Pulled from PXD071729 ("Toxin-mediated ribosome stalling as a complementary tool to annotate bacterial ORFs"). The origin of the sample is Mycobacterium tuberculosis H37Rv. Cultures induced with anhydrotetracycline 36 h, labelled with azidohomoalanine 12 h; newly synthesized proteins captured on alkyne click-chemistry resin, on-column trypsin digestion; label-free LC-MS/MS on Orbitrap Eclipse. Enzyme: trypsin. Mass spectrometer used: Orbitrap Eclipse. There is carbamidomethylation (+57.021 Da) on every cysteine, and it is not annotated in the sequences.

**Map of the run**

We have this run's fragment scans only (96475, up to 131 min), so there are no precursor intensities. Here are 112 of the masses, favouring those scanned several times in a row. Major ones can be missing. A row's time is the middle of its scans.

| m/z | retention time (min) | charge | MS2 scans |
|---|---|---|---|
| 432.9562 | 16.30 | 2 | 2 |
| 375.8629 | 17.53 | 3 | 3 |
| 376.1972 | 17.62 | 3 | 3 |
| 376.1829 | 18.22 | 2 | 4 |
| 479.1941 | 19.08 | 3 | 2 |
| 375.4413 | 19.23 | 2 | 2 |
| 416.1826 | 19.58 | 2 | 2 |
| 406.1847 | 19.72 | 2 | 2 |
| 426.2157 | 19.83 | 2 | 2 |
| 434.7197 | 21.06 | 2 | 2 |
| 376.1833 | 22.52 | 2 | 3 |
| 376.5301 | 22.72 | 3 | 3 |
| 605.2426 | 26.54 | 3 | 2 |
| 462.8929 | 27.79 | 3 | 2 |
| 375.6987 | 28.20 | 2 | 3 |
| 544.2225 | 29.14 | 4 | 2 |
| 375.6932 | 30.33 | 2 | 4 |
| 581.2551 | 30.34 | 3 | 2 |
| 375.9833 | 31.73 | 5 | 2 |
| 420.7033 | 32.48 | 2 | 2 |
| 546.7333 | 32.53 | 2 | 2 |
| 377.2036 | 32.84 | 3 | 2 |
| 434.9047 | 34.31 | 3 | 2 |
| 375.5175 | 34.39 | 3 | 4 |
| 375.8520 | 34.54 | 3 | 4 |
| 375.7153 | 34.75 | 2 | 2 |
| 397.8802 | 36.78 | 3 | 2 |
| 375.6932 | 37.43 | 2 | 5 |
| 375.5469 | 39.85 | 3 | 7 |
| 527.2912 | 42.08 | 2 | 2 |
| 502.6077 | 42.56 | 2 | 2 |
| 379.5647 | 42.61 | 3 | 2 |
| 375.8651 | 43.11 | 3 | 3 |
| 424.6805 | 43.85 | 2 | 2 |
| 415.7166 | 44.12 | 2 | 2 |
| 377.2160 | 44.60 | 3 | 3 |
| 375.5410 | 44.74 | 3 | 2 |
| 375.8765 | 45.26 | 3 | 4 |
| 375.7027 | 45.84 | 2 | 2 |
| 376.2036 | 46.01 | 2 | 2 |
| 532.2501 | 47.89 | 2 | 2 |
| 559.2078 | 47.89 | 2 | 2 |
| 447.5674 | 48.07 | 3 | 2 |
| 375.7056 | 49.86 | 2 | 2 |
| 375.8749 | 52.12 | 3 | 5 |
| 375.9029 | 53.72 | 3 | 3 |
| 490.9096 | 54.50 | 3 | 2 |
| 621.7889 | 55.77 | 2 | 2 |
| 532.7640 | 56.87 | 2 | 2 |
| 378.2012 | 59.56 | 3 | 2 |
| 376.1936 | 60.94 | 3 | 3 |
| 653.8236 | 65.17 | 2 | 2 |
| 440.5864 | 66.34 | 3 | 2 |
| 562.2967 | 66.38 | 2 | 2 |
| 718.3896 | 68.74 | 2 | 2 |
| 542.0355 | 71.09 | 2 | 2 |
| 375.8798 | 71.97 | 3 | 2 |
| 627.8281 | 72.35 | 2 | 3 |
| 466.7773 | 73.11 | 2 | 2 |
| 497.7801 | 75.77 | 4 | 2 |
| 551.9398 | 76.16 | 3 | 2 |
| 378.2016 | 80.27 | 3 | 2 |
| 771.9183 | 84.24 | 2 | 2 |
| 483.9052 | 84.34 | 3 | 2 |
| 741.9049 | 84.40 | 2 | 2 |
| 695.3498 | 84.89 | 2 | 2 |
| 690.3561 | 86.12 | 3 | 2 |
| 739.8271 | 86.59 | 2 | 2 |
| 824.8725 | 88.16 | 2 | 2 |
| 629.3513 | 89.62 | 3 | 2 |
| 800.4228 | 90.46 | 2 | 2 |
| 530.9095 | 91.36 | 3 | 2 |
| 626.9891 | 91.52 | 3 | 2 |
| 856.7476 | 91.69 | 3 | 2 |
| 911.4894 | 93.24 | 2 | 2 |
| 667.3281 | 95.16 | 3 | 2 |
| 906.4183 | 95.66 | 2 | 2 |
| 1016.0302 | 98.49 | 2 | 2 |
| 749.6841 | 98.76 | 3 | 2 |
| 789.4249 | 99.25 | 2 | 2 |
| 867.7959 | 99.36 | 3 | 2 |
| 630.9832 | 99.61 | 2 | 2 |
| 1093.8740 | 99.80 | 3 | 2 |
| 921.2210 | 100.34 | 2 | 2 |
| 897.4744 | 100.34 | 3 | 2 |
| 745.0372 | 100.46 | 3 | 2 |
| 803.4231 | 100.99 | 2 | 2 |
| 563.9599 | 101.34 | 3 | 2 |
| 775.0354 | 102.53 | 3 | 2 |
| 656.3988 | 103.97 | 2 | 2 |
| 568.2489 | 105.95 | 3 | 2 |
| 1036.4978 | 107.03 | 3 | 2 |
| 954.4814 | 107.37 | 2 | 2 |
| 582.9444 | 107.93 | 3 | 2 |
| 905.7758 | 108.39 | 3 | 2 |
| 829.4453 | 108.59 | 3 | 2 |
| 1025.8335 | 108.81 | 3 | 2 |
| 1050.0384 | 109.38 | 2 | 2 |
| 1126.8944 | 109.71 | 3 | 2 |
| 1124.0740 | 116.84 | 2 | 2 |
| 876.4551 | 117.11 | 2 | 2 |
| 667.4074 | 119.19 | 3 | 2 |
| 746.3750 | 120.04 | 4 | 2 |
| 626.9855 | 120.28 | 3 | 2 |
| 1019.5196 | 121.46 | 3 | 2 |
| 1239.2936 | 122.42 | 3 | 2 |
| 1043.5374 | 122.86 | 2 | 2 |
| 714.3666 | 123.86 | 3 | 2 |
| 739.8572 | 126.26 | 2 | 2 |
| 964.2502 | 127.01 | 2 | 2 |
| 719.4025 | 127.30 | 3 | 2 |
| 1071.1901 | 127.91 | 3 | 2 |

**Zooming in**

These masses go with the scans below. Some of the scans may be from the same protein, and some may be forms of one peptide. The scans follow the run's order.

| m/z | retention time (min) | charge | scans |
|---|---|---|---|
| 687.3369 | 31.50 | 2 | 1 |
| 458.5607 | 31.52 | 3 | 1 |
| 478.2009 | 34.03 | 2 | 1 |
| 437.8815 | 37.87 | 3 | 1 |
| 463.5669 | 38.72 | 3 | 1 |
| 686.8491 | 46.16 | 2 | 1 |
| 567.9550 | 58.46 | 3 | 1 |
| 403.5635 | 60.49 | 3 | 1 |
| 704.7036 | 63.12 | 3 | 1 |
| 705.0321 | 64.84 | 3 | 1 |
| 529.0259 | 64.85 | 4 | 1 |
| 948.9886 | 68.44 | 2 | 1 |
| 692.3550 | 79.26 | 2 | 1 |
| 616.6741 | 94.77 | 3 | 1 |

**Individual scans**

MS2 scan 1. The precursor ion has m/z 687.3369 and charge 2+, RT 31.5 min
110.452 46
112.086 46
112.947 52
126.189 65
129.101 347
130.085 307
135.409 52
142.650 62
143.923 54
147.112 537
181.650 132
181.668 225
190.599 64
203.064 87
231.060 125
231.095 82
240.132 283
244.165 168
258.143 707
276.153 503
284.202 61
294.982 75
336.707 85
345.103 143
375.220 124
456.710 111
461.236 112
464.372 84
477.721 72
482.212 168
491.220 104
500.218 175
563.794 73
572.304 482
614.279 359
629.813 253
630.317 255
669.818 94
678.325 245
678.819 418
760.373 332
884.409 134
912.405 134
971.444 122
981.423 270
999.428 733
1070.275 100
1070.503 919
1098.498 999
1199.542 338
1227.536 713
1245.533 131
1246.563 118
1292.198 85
Match: DDNLRPNSSVEK
How sure: 99%
Identified fragments: 147.112 y1, 276.153 y2, 375.220 y3, 760.373 y7, 572.304 y10²⁺, 629.813 y11²⁺, 231.060 b2, 345.103 b3, 614.279 b5, 912.405 b8, 456.710 b8²⁺, 999.428 b9, 500.218 b9²⁺, 1098.498 b10, 1227.536 b11, 129.101 y1-H2O, 130.085 y1-NH3, 258.143 y2-H2O, 563.794 y10-NH3²⁺, 981.423 b9-H2O, 491.220 b9-H2O²⁺, 203.064 a2, 884.409 a8, 971.444 a9, 678.325 parent-H2O²⁺, 678.819 parent-NH3²⁺, 112.086 imm(R-NH3), 630.317 y11²⁺+i

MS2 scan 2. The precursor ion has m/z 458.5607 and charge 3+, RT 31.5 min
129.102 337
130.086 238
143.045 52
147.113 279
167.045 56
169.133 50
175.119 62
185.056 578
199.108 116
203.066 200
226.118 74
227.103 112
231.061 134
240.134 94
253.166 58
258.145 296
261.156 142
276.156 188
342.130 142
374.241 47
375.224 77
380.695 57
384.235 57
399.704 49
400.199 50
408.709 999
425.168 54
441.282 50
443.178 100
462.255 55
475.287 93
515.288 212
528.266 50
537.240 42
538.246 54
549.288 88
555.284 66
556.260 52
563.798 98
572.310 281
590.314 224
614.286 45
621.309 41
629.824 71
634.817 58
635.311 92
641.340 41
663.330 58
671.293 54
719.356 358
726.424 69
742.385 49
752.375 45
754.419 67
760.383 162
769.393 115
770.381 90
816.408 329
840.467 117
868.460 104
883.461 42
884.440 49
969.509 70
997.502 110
The same neutral mass as scan 1, at another charge and at about the same time. Recurring here: that scan's b2, b5, y1, y2, y3, y7, y10²⁺ and y11²⁺.
Match: DDNLRPNSSVEK
How sure: 99%
Identified fragments: 147.113 y1, 276.156 y2, 375.224 y3, 462.255 y4, 549.288 y5, 663.330 y6, 760.383 y7, 380.695 y7²⁺, 515.288 y9²⁺, 572.310 y10²⁺, 629.824 y11²⁺, 231.061 b2, 614.286 b5, 129.102 y1-H2O, 130.086 y1-NH3, 258.145 y2-H2O, 563.798 y10-NH3²⁺, 621.309 y11-NH3²⁺, 203.066 a2, 384.235 internal NLR
Probably mixed in: VPEDTLNK (2+), giving 261.156 y2, 374.241 y3, 475.287 y4, 590.314 y5, 719.356 y6, 816.408 y7

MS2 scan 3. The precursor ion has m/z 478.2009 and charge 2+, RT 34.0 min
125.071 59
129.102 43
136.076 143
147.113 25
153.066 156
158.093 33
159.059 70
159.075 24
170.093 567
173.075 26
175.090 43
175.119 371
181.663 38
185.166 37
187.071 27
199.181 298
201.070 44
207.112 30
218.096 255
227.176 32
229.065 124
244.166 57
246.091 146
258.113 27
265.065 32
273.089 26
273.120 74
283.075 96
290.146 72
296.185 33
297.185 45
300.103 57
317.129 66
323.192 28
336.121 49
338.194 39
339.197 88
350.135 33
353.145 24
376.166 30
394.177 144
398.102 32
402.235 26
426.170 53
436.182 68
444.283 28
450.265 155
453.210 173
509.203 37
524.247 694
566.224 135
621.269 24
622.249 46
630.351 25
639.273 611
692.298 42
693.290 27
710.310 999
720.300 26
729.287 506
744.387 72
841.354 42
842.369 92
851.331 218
Match: NMADAYDR
How sure: 99%
Identified fragments: 175.119 y1, 290.146 y2, 453.210 y3, 524.247 y4, 639.273 y5, 710.310 y6, 841.354 y7, 246.091 b2, 317.129 b3, 158.093 y1-NH3, 273.120 y2-NH3, 436.182 y3-NH3, 621.269 y5-H2O, 622.249 y5-NH3, 692.298 y6-H2O, 693.290 y6-NH3, 229.065 b2-NH3, 300.103 b3-NH3, 218.096 a2, 187.071 internal AD, 350.135 internal DAY, 136.076 imm(Y)
Probably mixed in: IIYGDCSK (2+), giving 147.113 y1, 227.176 b2, 394.177 y3, 509.203 y4, 566.224 y5, 729.287 y6, 842.369 y7

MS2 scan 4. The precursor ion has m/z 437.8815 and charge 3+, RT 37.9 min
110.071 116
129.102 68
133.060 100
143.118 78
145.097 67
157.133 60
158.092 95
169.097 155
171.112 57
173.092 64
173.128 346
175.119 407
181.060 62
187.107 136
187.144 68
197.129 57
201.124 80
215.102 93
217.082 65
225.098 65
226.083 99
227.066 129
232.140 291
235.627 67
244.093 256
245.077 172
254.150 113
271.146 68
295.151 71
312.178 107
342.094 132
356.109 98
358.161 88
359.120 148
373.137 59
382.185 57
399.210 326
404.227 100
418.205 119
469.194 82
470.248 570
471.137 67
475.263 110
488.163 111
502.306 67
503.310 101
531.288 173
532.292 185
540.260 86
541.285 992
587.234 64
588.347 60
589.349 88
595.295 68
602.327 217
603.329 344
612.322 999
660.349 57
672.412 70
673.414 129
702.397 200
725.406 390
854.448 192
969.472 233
Match: VDQDELAAASHR
How sure: 99%
Identified fragments: 175.119 y1, 312.178 y2, 399.210 y3, 470.248 y4, 235.627 y4²⁺, 541.285 y5, 271.146 y5²⁺, 612.322 y6, 725.406 y7, 854.448 y8, 969.472 y9, 215.102 b2, 587.234 b5, 158.092 y1-NH3, 295.151 y2-NH3, 382.185 y3-NH3, 595.295 y6-NH3, 540.260 y10-H2O²⁺, 187.107 a2, 217.082 internal DE-CO, 225.098 internal SH, 227.066 internal DE-H2O, 244.093 internal DQ, 245.077 internal DE, 358.161 internal DEL, 359.120 internal DQD, 373.137 internal QDE, 488.163 internal DQDE, 110.071 imm(H)

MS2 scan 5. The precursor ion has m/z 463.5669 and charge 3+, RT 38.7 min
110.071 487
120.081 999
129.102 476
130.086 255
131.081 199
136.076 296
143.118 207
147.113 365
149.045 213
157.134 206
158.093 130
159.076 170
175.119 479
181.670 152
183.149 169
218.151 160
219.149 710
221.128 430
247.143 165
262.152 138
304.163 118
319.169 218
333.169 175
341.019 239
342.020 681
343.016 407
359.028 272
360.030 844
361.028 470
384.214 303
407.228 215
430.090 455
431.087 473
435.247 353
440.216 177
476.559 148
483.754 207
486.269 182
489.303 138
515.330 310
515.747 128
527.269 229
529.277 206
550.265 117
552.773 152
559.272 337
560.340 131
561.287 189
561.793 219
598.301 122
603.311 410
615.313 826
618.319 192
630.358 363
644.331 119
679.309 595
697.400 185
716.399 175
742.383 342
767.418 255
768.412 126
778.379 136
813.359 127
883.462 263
Match: TGLSM[+15.9949]GEHAAVTAK
How sure: 99%
Identified fragments: 147.113 y1, 218.151 y2, 489.303 y5, 560.340 y6, 697.400 y7, 883.462 y9, 515.747 y10²⁺, 559.272 y11²⁺, 159.076 b2, 129.102 y1-H2O, 130.086 y1-NH3, 483.754 y10-CH4SO²⁺, 527.269 y11-CH4SO²⁺, 550.265 y11-H2O²⁺, 131.081 a2, 110.071 imm(H)

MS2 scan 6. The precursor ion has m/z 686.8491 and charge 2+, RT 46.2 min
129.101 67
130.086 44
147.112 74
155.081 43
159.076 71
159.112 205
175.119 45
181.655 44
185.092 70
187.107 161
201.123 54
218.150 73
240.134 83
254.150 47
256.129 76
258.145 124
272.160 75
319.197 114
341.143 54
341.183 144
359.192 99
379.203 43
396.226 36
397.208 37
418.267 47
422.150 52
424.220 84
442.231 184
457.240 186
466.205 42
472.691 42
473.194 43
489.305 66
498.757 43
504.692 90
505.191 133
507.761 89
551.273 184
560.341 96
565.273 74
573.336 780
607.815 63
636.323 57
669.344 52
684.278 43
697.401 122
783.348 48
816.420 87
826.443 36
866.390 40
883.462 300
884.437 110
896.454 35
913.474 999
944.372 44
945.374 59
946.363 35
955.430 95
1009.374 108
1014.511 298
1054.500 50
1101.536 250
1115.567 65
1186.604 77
Against scan 5, this peptide measures about 16.00 Da lighter. The peaks in common include scan 5's b2, y1, y2, y5, y6, y7 and y9. Shifted by that mass, divided by the ion's charge: that scan's y10²⁺ to 507.761, y11²⁺ to 551.273.
Match: TGLSMGEHAAVTAK
How sure: 99%
Identified fragments: 147.112 y1, 218.150 y2, 319.197 y3, 418.267 y4, 489.305 y5, 560.341 y6, 697.401 y7, 826.443 y8, 883.462 y9, 442.231 y9²⁺, 1014.511 y10, 507.761 y10²⁺, 1101.536 y11, 551.273 y11²⁺, 607.815 y12²⁺, 636.323 y13²⁺, 159.076 b2, 272.160 b3, 359.192 b4, 955.430 b10, 1054.500 b11, 129.101 y1-H2O, 130.086 y1-NH3, 201.123 y2-NH3, 254.150 b3-H2O, 341.183 b4-H2O, 866.390 b9-H2O, 240.134 internal GLS-H2O, 258.145 internal GLS

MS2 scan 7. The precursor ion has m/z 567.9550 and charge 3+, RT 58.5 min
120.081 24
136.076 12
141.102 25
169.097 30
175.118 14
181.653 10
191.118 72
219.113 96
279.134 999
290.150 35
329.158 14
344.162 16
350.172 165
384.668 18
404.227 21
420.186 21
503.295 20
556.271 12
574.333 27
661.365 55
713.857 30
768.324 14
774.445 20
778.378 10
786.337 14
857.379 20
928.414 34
Match: RGDPDSGTAALSAVSAAR
How sure: 99%
Identified fragments: 175.118 y1, 404.227 y4, 503.295 y5, 574.333 y6, 661.365 y7, 774.445 y8, 329.158 b3, 786.337 b8, 857.379 b9, 928.414 b10, 768.324 b8-H2O, 384.668 b8-H2O²⁺, 420.186 b9-H2O²⁺

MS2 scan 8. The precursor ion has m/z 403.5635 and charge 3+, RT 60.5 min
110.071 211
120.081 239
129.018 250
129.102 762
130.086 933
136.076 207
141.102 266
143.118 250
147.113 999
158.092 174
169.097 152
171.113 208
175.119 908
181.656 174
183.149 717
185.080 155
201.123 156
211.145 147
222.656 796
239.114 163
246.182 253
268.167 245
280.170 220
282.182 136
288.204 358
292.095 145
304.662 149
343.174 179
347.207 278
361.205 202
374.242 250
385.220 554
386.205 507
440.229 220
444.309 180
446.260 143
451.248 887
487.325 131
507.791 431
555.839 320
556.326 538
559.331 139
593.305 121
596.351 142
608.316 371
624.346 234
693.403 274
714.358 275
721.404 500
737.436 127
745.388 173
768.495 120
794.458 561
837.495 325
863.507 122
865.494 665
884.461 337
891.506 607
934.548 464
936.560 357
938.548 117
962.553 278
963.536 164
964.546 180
Match: PPIGLGDDLRR
How sure: 99%
Identified fragments: 175.119 y1, 444.309 y3, 222.656 y3²⁺, 559.331 y4, 280.170 y4²⁺, 451.248 y8²⁺, 507.791 y9²⁺, 158.092 y1-NH3, 714.358 y6-NH3, 884.461 y8-NH3, 347.207 b4-H2O, 268.167 internal PIG, 385.220 internal DLR

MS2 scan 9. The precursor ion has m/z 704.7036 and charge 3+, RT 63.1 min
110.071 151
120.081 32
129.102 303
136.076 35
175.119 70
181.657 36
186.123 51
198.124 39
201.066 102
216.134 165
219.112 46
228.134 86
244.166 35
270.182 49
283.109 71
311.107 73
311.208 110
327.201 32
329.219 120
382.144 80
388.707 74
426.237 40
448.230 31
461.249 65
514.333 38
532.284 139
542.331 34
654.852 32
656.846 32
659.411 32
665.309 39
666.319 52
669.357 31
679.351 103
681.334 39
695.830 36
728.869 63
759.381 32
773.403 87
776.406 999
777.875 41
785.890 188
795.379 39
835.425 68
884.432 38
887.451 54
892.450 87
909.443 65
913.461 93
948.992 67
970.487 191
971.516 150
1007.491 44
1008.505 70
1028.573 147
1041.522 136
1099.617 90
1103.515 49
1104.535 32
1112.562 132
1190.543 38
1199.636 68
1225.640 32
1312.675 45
Match: SKLNVNGSSLAAGHPFAATGGR
How sure: 99%
Identified fragments: 175.119 y1, 461.249 y5, 532.284 y6, 679.351 y7, 776.406 y8, 388.707 y8²⁺, 913.461 y9, 970.487 y10, 1041.522 y11, 1112.562 y12, 1225.640 y13, 1312.675 y14, 656.846 y14²⁺, 728.869 y16²⁺, 785.890 y17²⁺, 835.425 y18²⁺, 892.450 y19²⁺, 948.992 y20²⁺, 216.134 b2, 329.219 b3, 542.331 b5, 887.451 b9, 1199.636 b13, 759.381 y8-NH3, 448.230 y9-H2O²⁺, 198.124 b2-H2O, 311.208 b3-H2O, 426.237 b4-NH3, 514.333 a5, 219.112 internal FA, 228.134 internal LN, 327.201 internal LNV, 110.071 imm(H), 120.081 imm(F)
Probably mixed in: M[+15.9949]YAGPGSASLVAAAK (2+), giving 311.107 b2, 382.144 b3, 659.411 y7, 1028.573 y12, 1099.617 y13

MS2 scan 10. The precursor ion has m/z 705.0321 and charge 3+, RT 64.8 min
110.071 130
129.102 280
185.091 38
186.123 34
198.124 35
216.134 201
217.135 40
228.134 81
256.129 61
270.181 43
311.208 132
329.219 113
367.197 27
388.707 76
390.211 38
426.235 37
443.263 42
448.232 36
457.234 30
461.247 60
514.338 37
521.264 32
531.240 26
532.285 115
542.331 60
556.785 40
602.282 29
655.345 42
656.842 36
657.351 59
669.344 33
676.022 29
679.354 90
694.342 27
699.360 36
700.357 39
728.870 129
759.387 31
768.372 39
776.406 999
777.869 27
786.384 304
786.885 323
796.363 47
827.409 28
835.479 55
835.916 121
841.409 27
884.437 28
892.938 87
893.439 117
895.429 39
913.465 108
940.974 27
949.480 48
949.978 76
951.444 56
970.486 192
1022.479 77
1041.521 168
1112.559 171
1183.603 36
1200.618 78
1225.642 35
Against scan 9, this peptide measures about 0.99 Da heavier. The peaks in common include that scan's y8²⁺, y9, y10, y11, y12, y13, y14²⁺ and y16²⁺. Shifted by that mass, divided by the ion's charge: that scan's b13 to 1200.618, y17²⁺ to 786.384, y18²⁺ to 835.916, y19²⁺ to 892.938, y20²⁺ to 949.480.
Match: SKLNVN[+0.9840]GSSLAAGHPFAATGGR
How sure: 99%
Identified fragments: 390.211 y4, 461.247 y5, 532.285 y6, 679.354 y7, 776.406 y8, 388.707 y8²⁺, 913.465 y9, 457.234 y9²⁺, 970.486 y10, 1041.521 y11, 521.264 y11²⁺, 1112.559 y12, 556.785 y12²⁺, 1225.642 y13, 656.842 y14²⁺, 700.357 y15²⁺, 728.870 y16²⁺, 786.384 y17²⁺, 835.916 y18²⁺, 892.938 y19²⁺, 949.480 y20²⁺, 676.022 y21³⁺, 216.134 b2, 329.219 b3, 443.263 b4, 542.331 b5, 657.351 b6, 1200.618 b13, 669.344 b14²⁺, 759.387 y8-NH3, 448.232 y9-H2O²⁺, 777.869 y17-NH3²⁺, 827.409 y18-NH3²⁺, 940.974 y20-NH3²⁺, 198.124 b2-H2O, 311.208 b3-H2O, 426.235 b4-NH3, 1183.603 b13-NH3, 514.338 a5, 699.360 parent-NH3³⁺, 228.134 internal LN, 110.071 imm(H), 217.135 b2+i, 786.885 y17²⁺+i, 893.439 y19²⁺+i, 949.978 y20²⁺+i

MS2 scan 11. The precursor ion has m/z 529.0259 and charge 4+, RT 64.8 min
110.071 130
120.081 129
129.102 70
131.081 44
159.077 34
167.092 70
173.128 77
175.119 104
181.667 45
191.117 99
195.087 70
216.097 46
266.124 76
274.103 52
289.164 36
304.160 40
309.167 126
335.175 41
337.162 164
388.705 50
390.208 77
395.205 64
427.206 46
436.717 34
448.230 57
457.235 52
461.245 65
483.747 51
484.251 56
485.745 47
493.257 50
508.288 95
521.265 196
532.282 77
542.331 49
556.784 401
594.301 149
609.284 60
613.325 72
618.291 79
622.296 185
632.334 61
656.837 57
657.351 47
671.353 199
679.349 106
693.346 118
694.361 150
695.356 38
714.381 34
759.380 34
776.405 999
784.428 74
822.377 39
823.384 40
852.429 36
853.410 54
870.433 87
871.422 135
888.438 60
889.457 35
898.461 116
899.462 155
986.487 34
Same neutral mass as scan 10, in a different charge state and at about the same time. Recurring here: that scan's y6, y7, y8, y8²⁺, y9²⁺, y11²⁺, y12²⁺ and y14²⁺.
Match: SKLNVN[+0.9840]GSSLAAGHPFAATGGR
How sure: 95%
Identified fragments: 175.119 y1, 289.164 y3, 390.208 y4, 461.245 y5, 532.282 y6, 679.349 y7, 776.405 y8, 388.705 y8²⁺, 457.235 y9²⁺, 485.745 y10²⁺, 521.265 y11²⁺, 556.784 y12²⁺, 613.325 y13²⁺, 656.837 y14²⁺, 542.331 b5, 657.351 b6, 714.381 b7, 888.438 b9, 759.380 y8-NH3, 448.230 y9-H2O²⁺, 870.433 b9-H2O, 871.422 b9-NH3, 131.081 internal TG-CO, 159.077 internal TG, 167.092 internal GH-CO, 195.087 internal GH, 216.097 internal TGG, 266.124 internal AGH, 337.162 internal AAGH, 110.071 imm(H), 120.081 imm(F)

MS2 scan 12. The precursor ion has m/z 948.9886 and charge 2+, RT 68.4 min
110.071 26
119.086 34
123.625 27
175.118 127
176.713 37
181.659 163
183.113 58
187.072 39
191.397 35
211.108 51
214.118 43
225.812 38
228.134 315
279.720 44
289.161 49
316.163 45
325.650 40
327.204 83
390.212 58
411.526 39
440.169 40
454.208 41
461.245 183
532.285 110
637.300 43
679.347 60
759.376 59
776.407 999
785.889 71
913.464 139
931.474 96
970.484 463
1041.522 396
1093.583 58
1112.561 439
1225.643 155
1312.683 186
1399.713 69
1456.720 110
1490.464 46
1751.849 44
Against scan 9, this peptide measures about 215.13 Da lighter. The peaks in common include scan 9's y8, y9, y10, y11, y12, y13, y14 and y17²⁺. Shifted by that mass: that scan's b5 to 327.204 (b3 here).
Match: LNVNGSSLAAGHPFAATGGR
How sure: 99%
Identified fragments: 175.118 y1, 289.161 y3, 390.212 y4, 461.245 y5, 532.285 y6, 679.347 y7, 776.407 y8, 913.464 y9, 970.484 y10, 1041.522 y11, 1112.561 y12, 1225.643 y13, 1312.683 y14, 1399.713 y15, 1456.720 y16, 785.889 y17²⁺, 228.134 b2, 327.204 b3, 759.376 y8-NH3, 211.108 b2-NH3, 214.118 internal NV, 316.163 internal PFA, 110.071 imm(H)

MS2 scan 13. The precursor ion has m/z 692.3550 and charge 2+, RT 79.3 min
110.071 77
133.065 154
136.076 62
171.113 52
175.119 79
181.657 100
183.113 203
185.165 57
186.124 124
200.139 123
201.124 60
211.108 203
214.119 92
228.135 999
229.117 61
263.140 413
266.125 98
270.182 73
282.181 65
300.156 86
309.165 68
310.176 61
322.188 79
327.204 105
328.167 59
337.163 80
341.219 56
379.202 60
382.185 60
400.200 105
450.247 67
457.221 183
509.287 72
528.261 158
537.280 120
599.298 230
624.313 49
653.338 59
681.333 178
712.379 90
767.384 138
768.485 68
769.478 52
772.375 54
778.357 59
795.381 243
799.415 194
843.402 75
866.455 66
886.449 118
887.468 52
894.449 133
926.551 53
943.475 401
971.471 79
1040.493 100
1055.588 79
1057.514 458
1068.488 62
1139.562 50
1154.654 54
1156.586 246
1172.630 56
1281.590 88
Against scan 12, this peptide measures about 513.27 Da lighter. Shared peaks include that scan's b2 and b3. Shifted by that mass: that scan's y8 to 263.140 (y2 here), y9 to 400.200 (y3 here), y10 to 457.221 (y4 here), y11 to 528.261 (y5 here), y12 to 599.298 (y6 here).
Match: LNVNGSSLAAGHPF
How sure: 99%
Identified fragments: 263.140 y2, 400.200 y3, 457.221 y4, 528.261 y5, 599.298 y6, 712.379 y7, 799.415 y8, 886.449 y9, 943.475 y10, 1057.514 y11, 1156.586 y12, 228.135 b2, 327.204 b3, 1040.493 y11-NH3, 1139.562 y12-NH3, 211.108 b2-NH3, 310.176 b3-NH3, 200.139 a2, 183.113 internal SL-H2O, 186.124 internal NV-CO, 201.124 internal SL, 214.119 internal NV, 266.125 internal AGH, 337.163 internal AAGH, 110.071 imm(H)

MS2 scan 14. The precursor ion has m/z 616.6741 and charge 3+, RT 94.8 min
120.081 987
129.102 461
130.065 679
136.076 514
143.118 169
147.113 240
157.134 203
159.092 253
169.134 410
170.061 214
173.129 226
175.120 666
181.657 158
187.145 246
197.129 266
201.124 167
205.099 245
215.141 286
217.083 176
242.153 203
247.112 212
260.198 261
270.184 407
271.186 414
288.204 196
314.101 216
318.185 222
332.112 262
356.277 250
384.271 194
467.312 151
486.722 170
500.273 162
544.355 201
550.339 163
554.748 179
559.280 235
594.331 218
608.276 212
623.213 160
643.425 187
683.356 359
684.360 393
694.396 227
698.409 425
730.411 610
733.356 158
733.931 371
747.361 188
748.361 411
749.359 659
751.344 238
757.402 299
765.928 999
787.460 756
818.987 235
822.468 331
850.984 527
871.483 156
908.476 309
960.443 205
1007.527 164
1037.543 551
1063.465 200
Match: FGLAGERLDM[+15.9949]VVGGAVLK
How sure: 90%
Identified fragments: 147.113 y1, 260.198 y2, 544.355 y6, 643.425 y7, 730.411 y14²⁺, 765.928 y15²⁺, 822.468 y16²⁺, 850.984 y17²⁺, 205.099 b2, 318.185 b3, 129.102 y1-H2O, 698.409 y14-CH4SO²⁺, 733.931 y15-CH4SO²⁺, 757.402 y15-NH3²⁺, 818.987 y17-CH4SO²⁺, 242.153 internal GLA, 120.081 imm(F)

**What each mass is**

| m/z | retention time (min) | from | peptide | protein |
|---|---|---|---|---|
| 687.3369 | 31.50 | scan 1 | DDNLRPNSSVEK | fadA2 |
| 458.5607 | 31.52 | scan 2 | DDNLRPNSSVEK | fadA2 |
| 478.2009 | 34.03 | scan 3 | NMADAYDR | fadA2 |
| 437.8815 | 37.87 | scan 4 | VDQDELAAASHR | fadA2 |
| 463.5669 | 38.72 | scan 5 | TGLSM[+15.9949]GEHAAVTAK | fadA2 |
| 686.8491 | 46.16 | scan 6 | TGLSMGEHAAVTAK | fadA2 |
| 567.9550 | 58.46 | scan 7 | RGDPDSGTAALSAVSAAR | xerD |
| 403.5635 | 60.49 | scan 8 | PPIGLGDDLRR | fadA2 |
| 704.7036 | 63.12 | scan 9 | SKLNVNGSSLAAGHPFAATGGR | fadA2 |
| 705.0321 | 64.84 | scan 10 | SKLNVN[+0.9840]GSSLAAGHPFAATGGR | fadA2 |
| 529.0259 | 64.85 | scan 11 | SKLNVN[+0.9840]GSSLAAGHPFAATGGR | fadA2 |
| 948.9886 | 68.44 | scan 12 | LNVNGSSLAAGHPFAATGGR | fadA2 |
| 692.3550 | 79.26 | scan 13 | LNVNGSSLAAGHPF | fadA2 |
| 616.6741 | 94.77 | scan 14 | FGLAGERLDM[+15.9949]VVGGAVLK | fadA2 |

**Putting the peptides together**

- Scans 1, 2, 3, 4, 5, 6, 8, 9, 10, 11, 12, 13 and 14: 9 peptides of Probable acetyl-CoA acyltransferase FadA2 (3-ketoacyl-CoA thiolase) (Beta-ketothiolase) (fadA2, O86361). These scans cover residues 52-69, 132-142, 179-192, 199-218, 234-245 and 377-398 of its 440 residues.